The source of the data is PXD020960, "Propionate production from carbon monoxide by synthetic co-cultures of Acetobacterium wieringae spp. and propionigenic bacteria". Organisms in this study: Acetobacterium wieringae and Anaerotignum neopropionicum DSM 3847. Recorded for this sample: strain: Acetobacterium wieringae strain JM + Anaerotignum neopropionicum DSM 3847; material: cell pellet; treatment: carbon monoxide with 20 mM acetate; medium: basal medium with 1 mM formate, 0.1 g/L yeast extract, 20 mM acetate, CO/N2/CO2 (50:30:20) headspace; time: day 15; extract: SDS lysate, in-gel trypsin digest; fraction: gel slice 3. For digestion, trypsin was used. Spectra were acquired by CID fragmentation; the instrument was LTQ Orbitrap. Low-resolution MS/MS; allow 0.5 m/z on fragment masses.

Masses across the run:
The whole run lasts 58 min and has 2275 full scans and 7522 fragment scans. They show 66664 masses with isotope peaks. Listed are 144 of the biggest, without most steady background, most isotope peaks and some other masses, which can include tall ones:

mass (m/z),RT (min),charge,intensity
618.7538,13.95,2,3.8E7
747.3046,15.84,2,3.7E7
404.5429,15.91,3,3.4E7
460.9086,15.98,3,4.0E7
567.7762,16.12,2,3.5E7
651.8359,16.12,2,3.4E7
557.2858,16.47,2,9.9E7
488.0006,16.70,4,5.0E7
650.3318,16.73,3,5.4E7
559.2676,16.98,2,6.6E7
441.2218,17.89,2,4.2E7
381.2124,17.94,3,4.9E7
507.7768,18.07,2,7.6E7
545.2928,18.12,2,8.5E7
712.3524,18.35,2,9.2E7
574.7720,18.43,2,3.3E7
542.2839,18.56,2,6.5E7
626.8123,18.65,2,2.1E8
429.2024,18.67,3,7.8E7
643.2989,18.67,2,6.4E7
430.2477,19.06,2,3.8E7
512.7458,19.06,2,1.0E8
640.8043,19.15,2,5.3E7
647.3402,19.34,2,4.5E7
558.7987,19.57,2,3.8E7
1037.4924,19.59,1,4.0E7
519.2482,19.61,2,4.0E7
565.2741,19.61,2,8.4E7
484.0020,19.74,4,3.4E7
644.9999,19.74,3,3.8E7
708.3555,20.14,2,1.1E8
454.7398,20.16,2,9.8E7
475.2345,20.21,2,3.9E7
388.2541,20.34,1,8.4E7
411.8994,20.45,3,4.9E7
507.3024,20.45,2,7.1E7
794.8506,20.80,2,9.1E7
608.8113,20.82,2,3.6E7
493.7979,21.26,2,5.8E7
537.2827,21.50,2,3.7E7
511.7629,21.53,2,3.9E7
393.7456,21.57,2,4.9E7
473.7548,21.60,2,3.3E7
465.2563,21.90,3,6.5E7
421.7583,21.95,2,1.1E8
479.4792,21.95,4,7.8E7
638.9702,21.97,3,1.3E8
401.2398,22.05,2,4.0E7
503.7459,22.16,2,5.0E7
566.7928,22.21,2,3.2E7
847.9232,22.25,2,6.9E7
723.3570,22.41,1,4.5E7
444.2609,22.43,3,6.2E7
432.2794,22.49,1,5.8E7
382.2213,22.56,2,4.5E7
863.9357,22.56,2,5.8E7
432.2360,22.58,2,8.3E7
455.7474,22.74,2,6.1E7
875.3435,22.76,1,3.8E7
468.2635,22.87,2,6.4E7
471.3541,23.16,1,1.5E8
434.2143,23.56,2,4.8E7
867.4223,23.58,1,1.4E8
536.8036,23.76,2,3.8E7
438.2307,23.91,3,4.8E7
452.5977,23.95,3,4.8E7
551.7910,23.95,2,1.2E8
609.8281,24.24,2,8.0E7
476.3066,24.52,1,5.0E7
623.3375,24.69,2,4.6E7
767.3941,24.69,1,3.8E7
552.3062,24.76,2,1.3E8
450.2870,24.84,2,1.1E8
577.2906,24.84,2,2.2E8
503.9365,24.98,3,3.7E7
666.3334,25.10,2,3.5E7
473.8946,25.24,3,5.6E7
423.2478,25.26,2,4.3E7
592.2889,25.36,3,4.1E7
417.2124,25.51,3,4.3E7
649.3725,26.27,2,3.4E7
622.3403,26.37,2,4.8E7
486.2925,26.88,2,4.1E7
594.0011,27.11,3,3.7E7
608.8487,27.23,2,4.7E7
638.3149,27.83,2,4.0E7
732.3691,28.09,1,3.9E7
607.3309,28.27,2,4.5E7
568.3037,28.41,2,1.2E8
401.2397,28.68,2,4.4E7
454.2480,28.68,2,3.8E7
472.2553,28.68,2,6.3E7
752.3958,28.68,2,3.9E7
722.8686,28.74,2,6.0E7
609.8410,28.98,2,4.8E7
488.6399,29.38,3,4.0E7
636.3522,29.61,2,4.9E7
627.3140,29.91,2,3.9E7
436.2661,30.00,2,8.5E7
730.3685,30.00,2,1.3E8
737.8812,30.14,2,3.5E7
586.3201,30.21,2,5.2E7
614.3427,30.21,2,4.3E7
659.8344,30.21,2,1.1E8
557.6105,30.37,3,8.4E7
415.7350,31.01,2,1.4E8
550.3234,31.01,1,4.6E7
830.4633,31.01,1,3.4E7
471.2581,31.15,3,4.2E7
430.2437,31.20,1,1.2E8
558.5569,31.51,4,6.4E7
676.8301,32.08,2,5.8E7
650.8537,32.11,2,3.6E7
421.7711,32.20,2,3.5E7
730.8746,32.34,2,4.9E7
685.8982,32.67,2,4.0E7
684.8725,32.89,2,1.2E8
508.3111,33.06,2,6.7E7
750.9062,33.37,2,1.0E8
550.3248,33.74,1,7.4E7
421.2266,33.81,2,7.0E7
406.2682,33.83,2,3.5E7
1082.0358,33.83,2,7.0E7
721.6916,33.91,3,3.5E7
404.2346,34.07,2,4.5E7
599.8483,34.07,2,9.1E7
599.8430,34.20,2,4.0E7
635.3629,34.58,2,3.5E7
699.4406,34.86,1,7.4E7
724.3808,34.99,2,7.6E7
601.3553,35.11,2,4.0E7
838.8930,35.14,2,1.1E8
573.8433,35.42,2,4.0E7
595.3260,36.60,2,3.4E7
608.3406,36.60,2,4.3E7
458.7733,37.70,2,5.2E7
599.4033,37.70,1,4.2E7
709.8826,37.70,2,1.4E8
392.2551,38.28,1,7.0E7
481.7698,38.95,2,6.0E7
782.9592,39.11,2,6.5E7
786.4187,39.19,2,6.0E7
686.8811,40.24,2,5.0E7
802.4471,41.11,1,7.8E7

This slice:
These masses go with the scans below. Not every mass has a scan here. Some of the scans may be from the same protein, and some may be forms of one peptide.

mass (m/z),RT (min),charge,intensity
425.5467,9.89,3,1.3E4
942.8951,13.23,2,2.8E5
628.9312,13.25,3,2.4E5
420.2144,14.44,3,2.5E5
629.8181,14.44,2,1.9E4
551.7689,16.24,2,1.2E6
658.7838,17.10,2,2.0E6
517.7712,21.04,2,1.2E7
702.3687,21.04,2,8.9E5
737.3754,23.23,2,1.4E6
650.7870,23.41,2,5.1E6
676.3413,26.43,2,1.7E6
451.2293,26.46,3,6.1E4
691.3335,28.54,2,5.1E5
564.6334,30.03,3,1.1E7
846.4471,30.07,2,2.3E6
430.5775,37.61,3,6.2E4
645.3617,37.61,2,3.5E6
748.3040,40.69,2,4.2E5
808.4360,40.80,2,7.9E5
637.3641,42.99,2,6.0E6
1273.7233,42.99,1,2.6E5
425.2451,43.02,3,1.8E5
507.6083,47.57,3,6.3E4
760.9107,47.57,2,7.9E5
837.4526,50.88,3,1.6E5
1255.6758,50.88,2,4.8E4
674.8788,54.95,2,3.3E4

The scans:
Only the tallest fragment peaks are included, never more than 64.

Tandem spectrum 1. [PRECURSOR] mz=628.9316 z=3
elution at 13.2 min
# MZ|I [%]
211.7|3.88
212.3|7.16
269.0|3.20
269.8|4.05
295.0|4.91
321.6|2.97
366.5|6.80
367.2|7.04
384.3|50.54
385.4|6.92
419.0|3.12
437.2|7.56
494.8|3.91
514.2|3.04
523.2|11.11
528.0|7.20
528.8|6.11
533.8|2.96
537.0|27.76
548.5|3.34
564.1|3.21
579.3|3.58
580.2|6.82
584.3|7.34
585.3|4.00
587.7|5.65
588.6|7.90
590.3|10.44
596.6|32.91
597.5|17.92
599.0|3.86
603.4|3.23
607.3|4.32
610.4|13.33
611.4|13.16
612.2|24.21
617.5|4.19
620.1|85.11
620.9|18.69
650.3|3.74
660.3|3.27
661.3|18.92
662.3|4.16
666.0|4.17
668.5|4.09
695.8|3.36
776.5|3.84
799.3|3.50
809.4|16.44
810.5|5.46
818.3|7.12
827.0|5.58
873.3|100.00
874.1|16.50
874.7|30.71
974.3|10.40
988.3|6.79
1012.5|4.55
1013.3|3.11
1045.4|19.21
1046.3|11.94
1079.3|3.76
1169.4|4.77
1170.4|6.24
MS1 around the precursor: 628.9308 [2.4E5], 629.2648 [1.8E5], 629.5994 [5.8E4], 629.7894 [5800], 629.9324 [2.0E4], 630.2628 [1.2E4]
Interpreted peaks: 590.3 is y5 | 661.3 is y6 +A | 873.3 is y8 +PD | 988.3 is y9 +D | 494.8 is y9++ | 1045.4 is y10 +G | 523.2 is y10++ | 580.2 is y11++ +N | 1012.5 is b10 | 612.2 is b6-NH3 | 662.3 is y6 M+1 | 1013.3 is b10 M+1 | 1046.3 is y10 M+1
Potential peptides: {"DVENGNPNGDPDAGNM[Oxidation]PR": "90%"}

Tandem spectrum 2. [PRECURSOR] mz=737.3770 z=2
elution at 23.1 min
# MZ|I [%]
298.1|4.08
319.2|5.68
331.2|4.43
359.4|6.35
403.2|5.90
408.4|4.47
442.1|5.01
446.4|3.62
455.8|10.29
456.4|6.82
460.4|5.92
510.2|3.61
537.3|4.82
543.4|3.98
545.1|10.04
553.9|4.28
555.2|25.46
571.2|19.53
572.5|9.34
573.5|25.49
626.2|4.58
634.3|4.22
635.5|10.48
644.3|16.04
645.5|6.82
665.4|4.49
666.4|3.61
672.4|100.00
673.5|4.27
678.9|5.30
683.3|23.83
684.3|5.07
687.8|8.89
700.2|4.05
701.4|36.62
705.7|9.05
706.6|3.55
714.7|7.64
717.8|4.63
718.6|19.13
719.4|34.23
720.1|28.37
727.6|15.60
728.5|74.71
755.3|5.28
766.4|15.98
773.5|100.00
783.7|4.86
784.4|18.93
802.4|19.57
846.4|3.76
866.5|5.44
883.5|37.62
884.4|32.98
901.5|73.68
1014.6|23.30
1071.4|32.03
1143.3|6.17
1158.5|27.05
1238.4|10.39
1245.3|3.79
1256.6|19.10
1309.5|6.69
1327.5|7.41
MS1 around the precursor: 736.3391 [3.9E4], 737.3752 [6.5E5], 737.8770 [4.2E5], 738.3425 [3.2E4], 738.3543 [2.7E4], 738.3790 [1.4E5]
Interpreted peaks: 331.2 is y3 +IAK | 446.4 is y4 +D | 672.4 is y6 +PE | 773.5 is y7 +T | 901.5 is y8 +Q | 1014.6 is y9 +I | 1071.4 is y10 +G | 1158.5 is y11 +S | 644.3 is y12++ +E | 687.8 is y13++ +S | 403.2 is b4 | 460.4 is b5 +G | 573.5 is b6 +I | 701.4 is b7 +Q | 802.4 is b8 +T | 1256.6 is b12 | 1327.5 is b13 +A | 635.5 is y12-H2O++ | 298.1 is b3-H2O | 442.1 is b5-H2O | 555.2 is b6-H2O | 683.3 is b7-H2O | 784.4 is b8-H2O | 1309.5 is b13-H2O | 545.1 is a6 | 728.5 is precursor-H2O++
Potential peptides: {"VSESGIQTPEDIAK": "99%"}

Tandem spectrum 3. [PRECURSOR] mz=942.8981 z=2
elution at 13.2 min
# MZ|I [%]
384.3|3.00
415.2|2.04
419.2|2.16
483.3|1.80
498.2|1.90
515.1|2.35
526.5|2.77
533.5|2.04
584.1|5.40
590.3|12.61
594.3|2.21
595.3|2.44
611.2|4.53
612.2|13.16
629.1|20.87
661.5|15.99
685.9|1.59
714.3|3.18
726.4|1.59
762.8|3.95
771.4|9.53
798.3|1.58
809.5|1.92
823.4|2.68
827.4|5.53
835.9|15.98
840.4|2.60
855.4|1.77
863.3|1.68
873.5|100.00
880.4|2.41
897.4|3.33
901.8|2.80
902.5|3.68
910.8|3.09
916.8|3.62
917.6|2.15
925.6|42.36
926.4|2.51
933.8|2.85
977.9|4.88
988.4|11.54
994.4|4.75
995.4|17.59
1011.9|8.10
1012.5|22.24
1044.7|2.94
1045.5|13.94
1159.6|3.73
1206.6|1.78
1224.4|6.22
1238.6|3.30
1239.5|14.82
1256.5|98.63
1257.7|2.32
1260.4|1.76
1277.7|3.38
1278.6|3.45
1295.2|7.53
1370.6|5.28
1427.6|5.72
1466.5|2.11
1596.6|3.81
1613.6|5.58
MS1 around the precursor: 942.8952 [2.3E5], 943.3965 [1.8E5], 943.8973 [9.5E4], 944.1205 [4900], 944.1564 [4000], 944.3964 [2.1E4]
Same neutral mass as scan 1, in a different charge state and at about the same time. The peaks in common include that scan's b10, y5, y6, y8, y9 and y10.
Interpreted peaks: 419.2 is y3 +M[Oxidation]PR | 590.3 is y5 +GN | 661.5 is y6 +A | 873.5 is y8 +PD | 988.4 is y9 +D | 1045.5 is y10 +G | 1159.6 is y11 +N | 1256.5 is y12 +P | 1370.6 is y13 +N | 1427.6 is y14 +G | 714.3 is y14++ | 771.4 is y15++ +N | 835.9 is y16++ +E | 629.1 is b6 | 726.4 is b7 +P | 840.4 is b8 +N | 897.4 is b9 +G | 1012.5 is b10 +D | 1224.4 is b12 +PD | 1466.5 is b15 +AGN | 1613.6 is b16 +M[Oxidation] | 1238.6 is y12-H2O | 1239.5 is y12-NH3 | 498.2 is b5-NH3 | 611.2 is b6-H2O | 612.2 is b6-NH3 | 823.4 is b8-NH3 | 880.4 is b9-NH3 | 994.4 is b10-H2O | 995.4 is b10-NH3 | 1277.7 is b13-H2O | 1278.6 is b13-NH3 | 1596.6 is b16-NH3 | 933.8 is precursor-H2O++ | 1257.7 is y12 M+1
Potential peptides: {"DVENGNPNGDPDAGNM[Oxidation]PR": "99%"}

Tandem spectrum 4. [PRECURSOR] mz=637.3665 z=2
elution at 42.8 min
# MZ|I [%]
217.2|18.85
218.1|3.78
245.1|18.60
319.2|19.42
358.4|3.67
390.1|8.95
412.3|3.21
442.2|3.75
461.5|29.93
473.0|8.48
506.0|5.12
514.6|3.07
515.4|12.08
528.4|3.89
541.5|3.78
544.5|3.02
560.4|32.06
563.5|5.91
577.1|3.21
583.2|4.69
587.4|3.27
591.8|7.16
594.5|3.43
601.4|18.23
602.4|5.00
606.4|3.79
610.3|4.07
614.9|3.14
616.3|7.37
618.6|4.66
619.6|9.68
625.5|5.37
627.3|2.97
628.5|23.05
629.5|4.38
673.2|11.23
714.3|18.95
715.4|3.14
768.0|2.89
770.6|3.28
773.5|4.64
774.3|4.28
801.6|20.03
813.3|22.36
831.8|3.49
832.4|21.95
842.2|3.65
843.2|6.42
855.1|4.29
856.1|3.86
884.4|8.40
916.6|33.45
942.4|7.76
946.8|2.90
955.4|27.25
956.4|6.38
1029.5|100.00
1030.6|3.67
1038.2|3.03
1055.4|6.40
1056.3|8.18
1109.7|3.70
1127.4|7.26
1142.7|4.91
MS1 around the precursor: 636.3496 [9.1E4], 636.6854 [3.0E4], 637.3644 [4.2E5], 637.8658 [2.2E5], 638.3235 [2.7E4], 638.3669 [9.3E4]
Interpreted peaks: 319.2 is y3 +TAK | 390.1 is y4 +A | 461.5 is y5 +A | 560.4 is y6 +V | 673.2 is y7 +I | 801.6 is y8 +Q | 916.6 is y9 +D | 1029.5 is y10 +L | 515.4 is y10++ | 1142.7 is y11 +I | 245.1 is b2 +MI | 473.0 is b4 +LD | 601.4 is b5 +Q | 714.3 is b6 +I | 813.3 is b7 +V | 884.4 is b8 +A | 955.4 is b9 +A | 1056.3 is b10 +T | 583.2 is b5-H2O | 217.2 is a2 | 628.5 is precursor-H2O++ | 602.4 is b5 M+1 | 715.4 is b6 M+1 | 956.4 is b9 M+1 | 1030.6 is y10 M+1
Potential peptides: {"MILDQIVAATAK": "99%"}

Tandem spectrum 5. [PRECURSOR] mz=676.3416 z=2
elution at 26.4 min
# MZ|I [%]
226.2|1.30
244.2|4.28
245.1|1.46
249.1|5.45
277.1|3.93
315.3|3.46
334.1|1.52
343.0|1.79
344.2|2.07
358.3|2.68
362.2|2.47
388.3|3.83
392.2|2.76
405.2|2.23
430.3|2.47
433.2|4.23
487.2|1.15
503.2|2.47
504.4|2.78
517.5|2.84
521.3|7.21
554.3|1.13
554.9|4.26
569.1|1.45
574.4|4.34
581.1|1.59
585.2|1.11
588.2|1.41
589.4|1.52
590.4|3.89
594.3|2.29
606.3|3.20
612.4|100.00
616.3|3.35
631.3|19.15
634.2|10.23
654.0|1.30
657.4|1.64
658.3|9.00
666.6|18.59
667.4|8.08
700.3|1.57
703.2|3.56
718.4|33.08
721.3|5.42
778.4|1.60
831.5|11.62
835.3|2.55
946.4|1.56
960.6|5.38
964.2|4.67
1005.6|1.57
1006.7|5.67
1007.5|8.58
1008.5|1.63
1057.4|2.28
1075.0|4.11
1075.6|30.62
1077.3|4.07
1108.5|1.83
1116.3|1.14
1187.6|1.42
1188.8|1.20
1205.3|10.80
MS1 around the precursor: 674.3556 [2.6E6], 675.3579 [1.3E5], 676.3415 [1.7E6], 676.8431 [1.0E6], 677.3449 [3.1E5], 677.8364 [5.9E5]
Interpreted peaks: 388.3 is y3 +LQK | 517.5 is y4 +E | 574.4 is y5 +G | 631.3 is y6 +G | 718.4 is y7 +S | 831.5 is y8 +L | 960.6 is y9 +E | 1075.6 is y10 +D | 277.1 is b2 +YI | 392.2 is b3 +D | 521.3 is b4 +E | 634.2 is b5 +L | 721.3 is b6 +S | 835.3 is b8 +GG | 1077.3 is b10 +EL | 1205.3 is b11 +Q | 1057.4 is y10-H2O | 503.2 is b4-H2O | 616.3 is b5-H2O | 703.2 is b6-H2O | 249.1 is a2 | 606.3 is a5 | 667.4 is precursor-H2O++
Potential peptides: {"YIDELSGGELQK": "99%"}

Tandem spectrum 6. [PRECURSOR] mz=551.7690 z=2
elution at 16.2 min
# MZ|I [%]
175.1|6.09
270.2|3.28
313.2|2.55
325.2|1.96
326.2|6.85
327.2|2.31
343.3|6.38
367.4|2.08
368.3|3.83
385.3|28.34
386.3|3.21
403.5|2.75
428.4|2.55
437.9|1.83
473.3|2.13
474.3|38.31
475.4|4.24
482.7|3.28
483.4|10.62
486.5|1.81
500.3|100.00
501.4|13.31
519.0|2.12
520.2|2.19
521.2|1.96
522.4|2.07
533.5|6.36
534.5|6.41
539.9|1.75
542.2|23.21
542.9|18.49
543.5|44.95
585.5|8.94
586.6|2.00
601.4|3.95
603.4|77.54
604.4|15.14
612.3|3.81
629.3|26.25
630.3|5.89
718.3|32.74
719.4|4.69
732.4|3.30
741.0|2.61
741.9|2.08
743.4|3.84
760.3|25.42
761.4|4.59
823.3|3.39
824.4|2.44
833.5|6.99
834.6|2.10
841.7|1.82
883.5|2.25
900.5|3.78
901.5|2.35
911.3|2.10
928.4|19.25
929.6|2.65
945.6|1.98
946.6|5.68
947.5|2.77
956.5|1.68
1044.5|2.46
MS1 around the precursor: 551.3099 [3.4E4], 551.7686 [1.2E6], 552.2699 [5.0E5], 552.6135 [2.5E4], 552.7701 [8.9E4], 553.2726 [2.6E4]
Interpreted peaks: 175.1 is y1 +R | 343.3 is y3 +PA | 474.3 is y4 +M | 603.4 is y5 +E | 718.3 is y6 +D | 833.5 is y7 +D | 946.6 is y8 +I | 270.2 is b2 +RI | 385.3 is b3 +D | 500.3 is b4 +D | 629.3 is b5 +E | 760.3 is b6 +M | 928.4 is b8 +PA | 326.2 is y3-NH3 | 368.3 is b3-NH3 | 483.4 is b4-NH3 | 612.3 is b5-NH3 | 743.4 is b6-NH3 | 601.4 is a5 | 732.4 is a6 | 900.5 is a8 | 542.9 is precursor-H2O++ | 386.3 is b3 M+1 | 475.4 is y4 M+1 | 501.4 is b4 M+1 | 604.4 is y5 M+1 | 630.3 is b5 M+1 | 719.4 is y6 M+1 | 761.4 is b6 M+1 | 834.6 is y7 M+1 | 947.5 is y8 M+1
Potential peptides: {"RIDDEMPAR": "99%"}

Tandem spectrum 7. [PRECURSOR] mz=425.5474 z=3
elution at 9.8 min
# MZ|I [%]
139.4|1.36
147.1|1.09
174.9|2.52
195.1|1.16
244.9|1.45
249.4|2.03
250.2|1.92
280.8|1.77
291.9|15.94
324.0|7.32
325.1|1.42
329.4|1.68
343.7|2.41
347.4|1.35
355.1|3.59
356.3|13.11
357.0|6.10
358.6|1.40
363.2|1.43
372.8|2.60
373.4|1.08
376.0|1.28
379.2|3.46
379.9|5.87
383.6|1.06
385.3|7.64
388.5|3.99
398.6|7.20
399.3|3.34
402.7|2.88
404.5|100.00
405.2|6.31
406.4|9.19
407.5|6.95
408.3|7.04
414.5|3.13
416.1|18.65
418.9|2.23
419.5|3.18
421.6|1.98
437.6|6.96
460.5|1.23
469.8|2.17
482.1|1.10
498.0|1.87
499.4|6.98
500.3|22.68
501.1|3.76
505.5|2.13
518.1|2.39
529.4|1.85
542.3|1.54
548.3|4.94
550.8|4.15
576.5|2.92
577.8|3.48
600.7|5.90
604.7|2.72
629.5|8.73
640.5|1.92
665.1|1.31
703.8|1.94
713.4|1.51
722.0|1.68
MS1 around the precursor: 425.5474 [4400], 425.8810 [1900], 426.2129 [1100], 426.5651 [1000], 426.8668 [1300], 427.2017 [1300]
Interpreted peaks: 499.4 is y4 | 500.3 is b4 | 629.5 is b5 +E | 291.9 is y7-H2O+++ or y7-NH3+++
Potential peptides: {"RIDDEM[Oxidation]PARR": "95%"}

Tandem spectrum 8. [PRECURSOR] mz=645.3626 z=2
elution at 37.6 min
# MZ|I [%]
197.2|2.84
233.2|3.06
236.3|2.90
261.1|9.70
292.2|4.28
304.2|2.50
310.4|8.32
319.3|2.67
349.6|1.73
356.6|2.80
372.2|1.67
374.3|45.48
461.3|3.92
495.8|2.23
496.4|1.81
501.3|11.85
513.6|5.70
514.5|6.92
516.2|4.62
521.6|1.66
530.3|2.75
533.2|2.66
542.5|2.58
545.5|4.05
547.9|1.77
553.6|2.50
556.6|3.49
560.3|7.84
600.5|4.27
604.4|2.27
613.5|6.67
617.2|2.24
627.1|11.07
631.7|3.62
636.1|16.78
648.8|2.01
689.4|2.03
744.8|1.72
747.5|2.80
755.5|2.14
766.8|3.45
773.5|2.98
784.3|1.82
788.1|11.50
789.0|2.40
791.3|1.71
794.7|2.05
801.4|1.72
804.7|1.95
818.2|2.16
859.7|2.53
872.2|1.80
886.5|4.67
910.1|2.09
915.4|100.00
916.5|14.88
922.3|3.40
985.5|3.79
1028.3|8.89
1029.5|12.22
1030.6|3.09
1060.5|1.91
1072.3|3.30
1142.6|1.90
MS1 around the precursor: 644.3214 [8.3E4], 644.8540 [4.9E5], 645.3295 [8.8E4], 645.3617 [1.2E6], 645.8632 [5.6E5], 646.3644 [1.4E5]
Compared with scan 4, the neutral mass is about 15.99 Da heavier. The peaks in common include that scan's y3, y6, y9 and y10. Moved by the same mass: that scan's b2 to 261.1, b5 to 617.2.
Interpreted peaks: 319.3 is y3 +TAK | 560.3 is y6 +VAA | 916.5 is y9 +DQI | 1029.5 is y10 +L | 261.1 is b2 +M[Oxidation]I | 374.3 is b3 +L | 617.2 is b5 +DQ | 233.2 is a2 | 636.1 is precursor-H2O++ | 1030.6 is y10 M+1
Potential peptides: {"M[Oxidation]ILDQIVAATAK": "99%"}

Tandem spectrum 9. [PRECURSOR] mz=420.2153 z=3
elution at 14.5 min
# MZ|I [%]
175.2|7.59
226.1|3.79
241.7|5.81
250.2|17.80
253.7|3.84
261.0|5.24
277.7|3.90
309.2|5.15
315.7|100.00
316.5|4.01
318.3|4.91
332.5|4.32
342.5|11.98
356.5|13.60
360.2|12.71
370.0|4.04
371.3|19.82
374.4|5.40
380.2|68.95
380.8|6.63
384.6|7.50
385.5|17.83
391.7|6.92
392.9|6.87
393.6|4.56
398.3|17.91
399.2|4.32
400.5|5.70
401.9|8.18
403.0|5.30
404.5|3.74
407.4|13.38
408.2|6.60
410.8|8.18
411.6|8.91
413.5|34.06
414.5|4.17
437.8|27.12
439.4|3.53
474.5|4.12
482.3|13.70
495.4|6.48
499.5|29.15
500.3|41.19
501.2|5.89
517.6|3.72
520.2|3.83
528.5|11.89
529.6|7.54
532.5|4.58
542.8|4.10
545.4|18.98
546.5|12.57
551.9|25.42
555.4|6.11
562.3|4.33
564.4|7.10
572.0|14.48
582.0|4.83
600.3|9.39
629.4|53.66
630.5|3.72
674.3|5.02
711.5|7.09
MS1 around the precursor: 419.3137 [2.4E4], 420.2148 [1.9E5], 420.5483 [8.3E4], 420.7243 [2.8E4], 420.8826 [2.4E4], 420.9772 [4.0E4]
Compared with scan 7, the neutral mass is about 16.00 Da lighter. Shared peaks include that scan's b4, b5 and y4.
Interpreted peaks: 175.2 is y1 +R | 499.5 is y4 +PAR | 380.2 is y6++ +EM | 437.8 is y7++ +D | 495.4 is y8++ +D | 551.9 is y9++ +I | 385.5 is b3 +RID | 500.3 is b4 +D | 629.4 is b5 +E | 482.3 is b4-H2O or y4-NH3 | 501.2 is b4 M+1
Potential peptides: {"RIDDEMPARR": "99%"}

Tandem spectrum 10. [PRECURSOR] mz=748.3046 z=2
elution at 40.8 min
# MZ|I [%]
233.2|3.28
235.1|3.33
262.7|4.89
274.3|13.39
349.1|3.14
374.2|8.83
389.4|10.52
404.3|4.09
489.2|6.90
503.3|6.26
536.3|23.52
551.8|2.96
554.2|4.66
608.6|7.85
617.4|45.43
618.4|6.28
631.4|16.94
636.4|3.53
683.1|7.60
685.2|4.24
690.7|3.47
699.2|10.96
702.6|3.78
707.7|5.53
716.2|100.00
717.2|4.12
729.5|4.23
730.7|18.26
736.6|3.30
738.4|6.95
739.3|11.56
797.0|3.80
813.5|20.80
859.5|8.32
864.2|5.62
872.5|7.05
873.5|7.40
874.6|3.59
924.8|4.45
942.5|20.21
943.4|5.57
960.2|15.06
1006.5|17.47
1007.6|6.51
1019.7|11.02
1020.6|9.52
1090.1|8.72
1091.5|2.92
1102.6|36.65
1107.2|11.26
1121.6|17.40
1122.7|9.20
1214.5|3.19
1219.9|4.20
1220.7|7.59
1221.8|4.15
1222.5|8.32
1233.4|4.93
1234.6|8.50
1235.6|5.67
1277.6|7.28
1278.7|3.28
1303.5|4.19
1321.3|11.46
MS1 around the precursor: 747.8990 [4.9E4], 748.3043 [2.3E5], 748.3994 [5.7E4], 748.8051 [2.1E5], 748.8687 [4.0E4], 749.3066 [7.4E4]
Interpreted peaks: 274.3 is y2 +VR | 389.4 is y3 +D | 699.2 is y5 +YF | 813.5 is y6 +N | 942.5 is y7 +E | 1102.6 is y8 +C[Carbamidomethyl] | 551.8 is y8++ | 617.4 is y9++ +M | 554.2 is b4 | 683.1 is b5 +E | 960.2 is b7 +NY | 1107.2 is b8 +F | 1222.5 is b9 +D | 1321.3 is b10 +V | 1303.5 is b10-H2O | 235.1 is a2 | 536.3 is y4 or b4-H2O | 739.3 is precursor-H2O++
Potential peptides: {"DFMC[Carbamidomethyl]ENYFDVR": "99%"}

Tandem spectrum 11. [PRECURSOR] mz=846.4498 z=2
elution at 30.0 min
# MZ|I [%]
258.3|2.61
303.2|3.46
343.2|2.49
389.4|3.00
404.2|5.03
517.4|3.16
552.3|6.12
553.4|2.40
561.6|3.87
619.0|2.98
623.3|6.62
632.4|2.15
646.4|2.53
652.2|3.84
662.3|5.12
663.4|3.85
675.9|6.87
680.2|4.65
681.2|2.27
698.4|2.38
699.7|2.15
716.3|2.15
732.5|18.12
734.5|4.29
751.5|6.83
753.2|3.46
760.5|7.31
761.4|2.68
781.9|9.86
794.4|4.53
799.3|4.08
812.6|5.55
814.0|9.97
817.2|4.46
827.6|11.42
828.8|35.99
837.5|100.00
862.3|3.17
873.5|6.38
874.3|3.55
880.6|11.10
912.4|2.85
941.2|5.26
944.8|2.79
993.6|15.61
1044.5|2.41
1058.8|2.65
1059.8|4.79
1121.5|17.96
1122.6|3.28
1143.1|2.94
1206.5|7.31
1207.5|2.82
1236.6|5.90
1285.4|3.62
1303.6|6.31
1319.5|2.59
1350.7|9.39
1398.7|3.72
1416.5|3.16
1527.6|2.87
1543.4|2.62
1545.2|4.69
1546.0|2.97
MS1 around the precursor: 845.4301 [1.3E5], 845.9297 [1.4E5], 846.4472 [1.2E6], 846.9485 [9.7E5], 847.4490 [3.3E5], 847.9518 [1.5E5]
Interpreted peaks: 389.4 is y3 +LEK | 552.3 is y4 +Y | 623.3 is y5 +A | 751.5 is y6 +Q | 880.6 is y7 +E | 993.6 is y8 +L | 1121.5 is y9 +K | 1236.6 is y10 +D | 619.0 is y10++ | 1350.7 is y11 +N | 675.9 is y11++ | 732.5 is y12++ +L | 781.9 is y13++ +V | 812.6 is b7 | 1303.6 is b11 | 258.3 is y2-H2O | 734.5 is y6-NH3 | 794.4 is b7-H2O | 1398.7 is b12-H2O | 837.5 is precursor-H2O++
Potential peptides: {"EVLNDKLEQAYLEK": "99%"}

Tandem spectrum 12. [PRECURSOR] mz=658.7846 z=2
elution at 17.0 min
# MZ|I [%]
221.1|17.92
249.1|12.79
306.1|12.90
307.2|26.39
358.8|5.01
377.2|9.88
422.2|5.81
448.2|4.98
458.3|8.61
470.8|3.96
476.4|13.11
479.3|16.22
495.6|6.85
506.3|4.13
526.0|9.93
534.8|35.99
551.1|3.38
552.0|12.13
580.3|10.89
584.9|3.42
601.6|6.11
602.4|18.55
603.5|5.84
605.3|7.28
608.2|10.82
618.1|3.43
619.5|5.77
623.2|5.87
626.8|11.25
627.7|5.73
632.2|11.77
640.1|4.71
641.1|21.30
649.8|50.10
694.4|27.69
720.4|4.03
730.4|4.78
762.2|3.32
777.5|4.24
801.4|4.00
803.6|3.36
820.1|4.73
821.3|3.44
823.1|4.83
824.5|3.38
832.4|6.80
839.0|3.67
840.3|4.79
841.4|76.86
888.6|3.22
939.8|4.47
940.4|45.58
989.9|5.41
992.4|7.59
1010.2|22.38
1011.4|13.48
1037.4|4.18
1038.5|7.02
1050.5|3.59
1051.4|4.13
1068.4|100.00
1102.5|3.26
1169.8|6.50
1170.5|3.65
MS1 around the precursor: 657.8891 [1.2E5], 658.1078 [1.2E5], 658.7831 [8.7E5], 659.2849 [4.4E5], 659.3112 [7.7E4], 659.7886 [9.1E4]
Interpreted peaks: 307.2 is y2 +C[Carbamidomethyl]K | 422.2 is y3 +D | 479.3 is y4 +G | 580.3 is y5 +T | 694.4 is y6 +N | 841.4 is y7 +M[Oxidation] | 940.4 is y8 +V | 470.8 is y8++ | 506.3 is y9++ +A | 1068.4 is y10 +G | 534.8 is y10++ | 608.2 is y11++ +F | 249.1 is b2 +TF | 306.1 is b3 +G | 377.2 is b4 +A | 476.4 is b5 +V | 623.2 is b6 +M[Oxidation] | 1010.2 is b10 | 1170.5 is b11 +C[Carbamidomethyl] | 1050.5 is y10-H2O | 1051.4 is y10-NH3 | 526.0 is y10-H2O++ | 458.3 is b5-H2O | 605.3 is b6-H2O | 720.4 is b7-NH3 | 992.4 is b10-H2O | 221.1 is a2 | 448.2 is a5 | 649.8 is precursor-H2O++
Potential peptides: {"TFGAVM[Oxidation]NTGDC[Carbamidomethyl]K": "99%"}

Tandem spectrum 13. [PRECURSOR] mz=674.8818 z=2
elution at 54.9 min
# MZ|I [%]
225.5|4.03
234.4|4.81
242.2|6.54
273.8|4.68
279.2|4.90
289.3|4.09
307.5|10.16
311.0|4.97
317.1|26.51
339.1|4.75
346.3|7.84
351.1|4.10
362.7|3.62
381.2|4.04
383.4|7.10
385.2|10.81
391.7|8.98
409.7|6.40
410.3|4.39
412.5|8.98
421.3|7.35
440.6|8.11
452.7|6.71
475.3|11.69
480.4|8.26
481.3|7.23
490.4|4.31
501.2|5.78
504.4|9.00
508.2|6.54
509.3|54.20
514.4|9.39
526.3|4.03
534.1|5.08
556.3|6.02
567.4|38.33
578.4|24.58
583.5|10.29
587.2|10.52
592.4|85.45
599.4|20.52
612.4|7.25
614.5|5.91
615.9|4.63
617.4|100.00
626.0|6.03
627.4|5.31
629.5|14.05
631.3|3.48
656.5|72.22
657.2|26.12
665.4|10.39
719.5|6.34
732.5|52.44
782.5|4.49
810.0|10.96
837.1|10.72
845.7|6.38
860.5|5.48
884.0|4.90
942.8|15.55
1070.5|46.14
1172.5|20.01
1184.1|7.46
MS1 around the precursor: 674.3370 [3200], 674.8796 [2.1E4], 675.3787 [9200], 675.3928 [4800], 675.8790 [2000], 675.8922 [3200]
Interpreted peaks: 279.2 is y2 +IF | 617.4 is y5 +PIQ | 732.5 is y6 +D | 504.4 is b4 | 1070.5 is b9 | 592.4 is b10++ +I | 599.4 is b5-H2O
Potential peptides: {"KDFIIDPIQIF": "95%"}

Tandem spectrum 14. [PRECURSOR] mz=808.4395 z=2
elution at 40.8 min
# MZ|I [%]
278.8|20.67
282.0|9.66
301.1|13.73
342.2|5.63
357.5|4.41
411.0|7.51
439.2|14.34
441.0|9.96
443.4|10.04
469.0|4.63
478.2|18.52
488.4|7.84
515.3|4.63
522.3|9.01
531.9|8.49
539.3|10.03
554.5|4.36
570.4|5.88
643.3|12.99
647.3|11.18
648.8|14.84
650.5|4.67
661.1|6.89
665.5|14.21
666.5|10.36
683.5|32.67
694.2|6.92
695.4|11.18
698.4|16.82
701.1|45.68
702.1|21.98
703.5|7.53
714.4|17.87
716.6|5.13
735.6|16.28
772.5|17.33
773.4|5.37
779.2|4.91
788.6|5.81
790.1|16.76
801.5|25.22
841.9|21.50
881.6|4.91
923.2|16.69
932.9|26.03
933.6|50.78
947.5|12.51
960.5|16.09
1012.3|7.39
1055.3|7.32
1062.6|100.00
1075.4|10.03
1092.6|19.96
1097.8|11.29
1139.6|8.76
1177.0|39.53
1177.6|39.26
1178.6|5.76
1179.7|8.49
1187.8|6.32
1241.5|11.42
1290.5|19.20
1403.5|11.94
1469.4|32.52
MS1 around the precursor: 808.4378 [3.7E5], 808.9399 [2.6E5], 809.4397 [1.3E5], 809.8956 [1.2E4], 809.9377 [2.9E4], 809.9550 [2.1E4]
Interpreted peaks: 488.4 is y4 | 735.6 is y6 +SC[Carbamidomethyl] | 933.6 is y8 +PT | 1062.6 is y9 +E | 531.9 is y9++ | 1177.6 is y10 +D | 1290.5 is y11 +L | 1403.5 is y12 +L | 439.2 is b4 | 554.5 is b5 +D | 683.5 is b6 +E | 881.6 is b8 +PT | 1241.5 is b11 +SC[Carbamidomethyl]L | 665.5 is b6-H2O | 1178.6 is y10 M+1
Potential peptides: {"VLLLDEPTSC[Carbamidomethyl]LDLK": "99%"}

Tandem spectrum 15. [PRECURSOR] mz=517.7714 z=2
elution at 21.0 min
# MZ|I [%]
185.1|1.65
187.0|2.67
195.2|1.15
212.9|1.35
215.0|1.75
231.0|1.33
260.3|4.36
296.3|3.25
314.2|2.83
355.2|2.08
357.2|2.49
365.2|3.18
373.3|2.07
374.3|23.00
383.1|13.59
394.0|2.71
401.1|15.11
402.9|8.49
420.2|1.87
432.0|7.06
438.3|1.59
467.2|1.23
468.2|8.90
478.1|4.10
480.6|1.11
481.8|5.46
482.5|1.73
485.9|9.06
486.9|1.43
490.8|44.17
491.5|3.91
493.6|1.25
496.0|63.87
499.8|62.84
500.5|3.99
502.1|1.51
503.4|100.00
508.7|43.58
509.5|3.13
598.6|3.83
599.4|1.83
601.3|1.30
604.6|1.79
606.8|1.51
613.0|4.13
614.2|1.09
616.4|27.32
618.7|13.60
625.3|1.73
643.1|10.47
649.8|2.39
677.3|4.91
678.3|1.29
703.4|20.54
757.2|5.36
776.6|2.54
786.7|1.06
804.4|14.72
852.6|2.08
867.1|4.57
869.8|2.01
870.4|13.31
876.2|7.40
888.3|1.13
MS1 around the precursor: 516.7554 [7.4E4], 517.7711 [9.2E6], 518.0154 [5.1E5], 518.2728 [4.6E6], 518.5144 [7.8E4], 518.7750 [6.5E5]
Interpreted peaks: 260.3 is y2 +LK | 374.3 is y3 +N | 503.4 is y4 +E | 616.4 is y5 +L | 703.4 is y6 +S | 804.4 is y7 +T | 402.9 is y7++ | 357.2 is y3-NH3 | 314.2 is b3-H2O | 401.1 is b4-H2O | 870.4 is b8-H2O | 508.7 is precursor-H2O++
Potential peptides: {"ETTSLENLK": "99%"}

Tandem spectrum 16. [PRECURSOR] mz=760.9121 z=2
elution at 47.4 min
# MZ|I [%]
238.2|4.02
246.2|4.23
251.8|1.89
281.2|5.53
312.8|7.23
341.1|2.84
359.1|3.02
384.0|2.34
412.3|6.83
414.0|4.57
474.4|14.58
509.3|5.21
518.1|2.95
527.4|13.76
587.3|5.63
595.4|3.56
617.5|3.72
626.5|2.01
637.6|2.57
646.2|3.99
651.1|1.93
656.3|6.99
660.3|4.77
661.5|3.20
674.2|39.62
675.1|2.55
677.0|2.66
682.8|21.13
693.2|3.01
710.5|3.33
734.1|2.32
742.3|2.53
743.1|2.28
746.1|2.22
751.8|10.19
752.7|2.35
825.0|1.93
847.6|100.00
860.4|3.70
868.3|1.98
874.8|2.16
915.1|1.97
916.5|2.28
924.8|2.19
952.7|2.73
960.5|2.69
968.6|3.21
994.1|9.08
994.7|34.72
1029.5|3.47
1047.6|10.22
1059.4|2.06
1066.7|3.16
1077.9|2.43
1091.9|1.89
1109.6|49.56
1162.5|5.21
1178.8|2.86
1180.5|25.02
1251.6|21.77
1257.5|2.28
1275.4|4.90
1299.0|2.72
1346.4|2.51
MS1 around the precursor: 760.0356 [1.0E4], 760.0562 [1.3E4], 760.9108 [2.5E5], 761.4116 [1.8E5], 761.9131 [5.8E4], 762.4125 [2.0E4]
Interpreted peaks: 246.2 is y2 +AR | 359.1 is y3 +I | 474.4 is y4 +D | 587.3 is y5 +L | 847.6 is y7 +PY | 994.7 is y8 +F | 1109.6 is y9 +D | 1180.5 is y10 +A | 1251.6 is y11 +A | 626.5 is y11++ | 682.8 is y12++ +I | 412.3 is b5 | 527.4 is b6 +D | 674.2 is b7 +F | 1047.6 is b10 +PYL | 509.3 is b6-H2O | 656.3 is b7-H2O | 916.5 is b9-H2O | 1029.5 is b10-H2O | 1257.5 is b12-H2O | 751.8 is precursor-H2O++ | 675.1 is b7 M+1
Potential peptides: {"GVIAADFPYLDIAR": "99%"}

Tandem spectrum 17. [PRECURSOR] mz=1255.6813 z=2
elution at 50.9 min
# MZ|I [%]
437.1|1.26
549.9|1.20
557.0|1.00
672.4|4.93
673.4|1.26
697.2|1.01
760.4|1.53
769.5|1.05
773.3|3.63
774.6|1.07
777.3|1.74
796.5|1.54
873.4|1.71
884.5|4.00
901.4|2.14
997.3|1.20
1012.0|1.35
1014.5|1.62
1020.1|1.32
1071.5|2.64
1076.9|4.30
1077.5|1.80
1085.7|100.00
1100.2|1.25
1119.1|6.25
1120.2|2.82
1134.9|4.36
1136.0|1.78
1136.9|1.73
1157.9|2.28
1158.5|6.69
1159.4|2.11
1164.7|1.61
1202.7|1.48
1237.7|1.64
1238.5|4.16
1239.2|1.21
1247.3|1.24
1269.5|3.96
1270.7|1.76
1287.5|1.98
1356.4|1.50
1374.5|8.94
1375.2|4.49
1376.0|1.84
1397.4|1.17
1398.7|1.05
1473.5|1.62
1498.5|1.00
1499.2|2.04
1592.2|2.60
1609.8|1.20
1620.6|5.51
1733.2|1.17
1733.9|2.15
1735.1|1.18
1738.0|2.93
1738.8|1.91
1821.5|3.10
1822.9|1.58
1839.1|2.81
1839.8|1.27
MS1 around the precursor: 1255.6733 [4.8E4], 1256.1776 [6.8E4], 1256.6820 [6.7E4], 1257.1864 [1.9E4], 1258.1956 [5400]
Compared with scan 2, this peptide measures about 1036.61 Da heavier. Recurring here: that scan's y6, y7, y8, y10 and y11. Shifted by that mass: that scan's b7 to 1738.0 (b16 here), b8 to 1839.1 (b17 here).
Interpreted peaks: 672.4 is y6 | 773.3 is y7 +T | 901.4 is y8 +Q | 1071.5 is y10 +GI | 1158.5 is y11 +S | 1374.5 is y13 +SE | 1620.6 is y15 +FV | 1733.9 is y16 +L | 1085.7 is y20++ | 1738.0 is b16 | 1839.1 is b17 +T | 884.5 is y8-NH3 | 1269.5 is y12-H2O | 673.4 is y6 M+1 | 1159.4 is y11 M+1 | 1735.1 is y16 M+1
Potential peptides: {"QLVPPEILFVSESGIQTPEDIAK": "99%"}

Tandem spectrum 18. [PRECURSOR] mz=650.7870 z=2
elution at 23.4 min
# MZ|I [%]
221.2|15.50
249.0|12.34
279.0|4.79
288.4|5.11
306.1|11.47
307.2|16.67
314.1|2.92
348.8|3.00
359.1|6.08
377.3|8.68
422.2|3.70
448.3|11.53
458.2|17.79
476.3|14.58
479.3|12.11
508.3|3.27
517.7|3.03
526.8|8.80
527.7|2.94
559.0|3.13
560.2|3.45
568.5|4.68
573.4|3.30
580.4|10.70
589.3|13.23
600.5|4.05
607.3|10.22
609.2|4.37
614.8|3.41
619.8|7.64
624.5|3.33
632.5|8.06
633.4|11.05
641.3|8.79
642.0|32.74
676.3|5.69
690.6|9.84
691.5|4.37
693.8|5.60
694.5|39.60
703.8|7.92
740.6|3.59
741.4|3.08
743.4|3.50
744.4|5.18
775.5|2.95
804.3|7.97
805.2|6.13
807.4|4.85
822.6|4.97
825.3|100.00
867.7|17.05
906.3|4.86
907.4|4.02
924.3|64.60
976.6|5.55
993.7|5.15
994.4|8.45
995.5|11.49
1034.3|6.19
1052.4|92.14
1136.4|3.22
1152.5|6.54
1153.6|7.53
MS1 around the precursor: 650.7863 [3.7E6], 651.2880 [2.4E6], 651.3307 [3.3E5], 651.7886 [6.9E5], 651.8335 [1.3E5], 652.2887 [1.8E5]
Relative to scan 12, this peptide measures about 16.00 Da lighter. Shared peaks include that scan's b3, b4, b5, y2, y3, y4, y5 and y6. Shifted by that mass: that scan's b6 to 607.3, b10 to 994.4, y7 to 825.3, y8 to 924.3, y10 to 1052.4.
Interpreted peaks: 307.2 is y2 +C[Carbamidomethyl]K | 422.2 is y3 +D | 479.3 is y4 +G | 580.4 is y5 +T | 694.5 is y6 +N | 825.3 is y7 +M | 924.3 is y8 +V | 995.5 is y9 +A | 1052.4 is y10 +G | 526.8 is y10++ | 600.5 is y11++ +F | 249.0 is b2 +TF | 306.1 is b3 +G | 377.3 is b4 +A | 476.3 is b5 +V | 607.3 is b6 +M | 822.6 is b8 +NT | 994.4 is b10 +GD | 676.3 is y6-H2O | 807.4 is y7-H2O | 1034.3 is y10-H2O | 359.1 is b4-H2O | 458.2 is b5-H2O | 589.3 is b6-H2O | 804.3 is b8-H2O | 1136.4 is b11-H2O | 221.2 is a2 | 448.3 is a5 | 642.0 is precursor-H2O++
Potential peptides: {"TFGAVMNTGDC[Carbamidomethyl]K": "99%"}

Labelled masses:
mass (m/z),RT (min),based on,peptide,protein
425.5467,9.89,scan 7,RIDDEM[Oxidation]PARR,cas7c
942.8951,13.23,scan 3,DVENGNPNGDPDAGNM[Oxidation]PR,cas7c
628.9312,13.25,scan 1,DVENGNPNGDPDAGNM[Oxidation]PR,cas7c
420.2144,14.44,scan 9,RIDDEMPARR,cas7c
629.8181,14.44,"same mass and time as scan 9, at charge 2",RIDDEMPARR,cas7c
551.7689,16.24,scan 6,RIDDEMPAR,cas7c
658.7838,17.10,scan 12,TFGAVM[Oxidation]NTGDC[Carbamidomethyl]K,cas7c
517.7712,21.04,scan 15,ETTSLENLK,trpC
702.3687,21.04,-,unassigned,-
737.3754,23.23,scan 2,VSESGIQTPEDIAK,trpC
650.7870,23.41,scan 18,TFGAVMNTGDC[Carbamidomethyl]K,cas7c
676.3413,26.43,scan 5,YIDELSGGELQK,fhuC
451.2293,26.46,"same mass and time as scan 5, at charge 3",YIDELSGGELQK,fhuC
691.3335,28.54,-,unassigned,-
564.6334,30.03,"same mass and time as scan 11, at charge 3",EVLNDKLEQAYLEK,cas7c
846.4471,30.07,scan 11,EVLNDKLEQAYLEK,cas7c
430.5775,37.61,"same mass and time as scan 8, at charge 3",M[Oxidation]ILDQIVAATAK,trpC
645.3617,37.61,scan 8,M[Oxidation]ILDQIVAATAK,trpC
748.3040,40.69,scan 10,DFMC[Carbamidomethyl]ENYFDVR,cas7c
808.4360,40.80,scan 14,VLLLDEPTSC[Carbamidomethyl]LDLK,fhuC
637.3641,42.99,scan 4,MILDQIVAATAK,trpC
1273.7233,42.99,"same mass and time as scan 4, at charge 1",MILDQIVAATAK,trpC
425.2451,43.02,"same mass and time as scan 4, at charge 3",MILDQIVAATAK,trpC
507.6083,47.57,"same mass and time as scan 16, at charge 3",GVIAADFPYLDIAR,trpC
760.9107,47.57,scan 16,GVIAADFPYLDIAR,trpC
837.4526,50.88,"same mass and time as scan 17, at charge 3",QLVPPEILFVSESGIQTPEDIAK,trpC
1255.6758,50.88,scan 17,QLVPPEILFVSESGIQTPEDIAK,trpC
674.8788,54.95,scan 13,KDFIIDPIQIF,trpC

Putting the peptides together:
- Scans 1, 3, 6, 7, 9, 10, 11, 12 and 18: 6 peptides of Type I-C CRISPR-associated protein Cas7/Csd2 (cas7c, A0A5D0WVF5, Acetobacterium wieringae). These scans cover residues 22-39, 78-91, 112-134 and 262-271 of its 294 residues.
- Scans 2, 4, 8, 13, 15, 16 and 17: 6 peptides of Indole-3-glycerol phosphate synthase (trpC, A0A5D0WXJ8, Acetobacterium wieringae). These scans cover residues 1-12, 19-27, 66-79, 119-129 and 208-230 of its 260 residues.
- Scans 5 and 14: 2 peptides of ABC transporter ATP-binding protein (fhuC, A0A1F2PD54, Acetobacterium wieringae). These scans cover residues 132-143 and 156-169 of its 251 residues.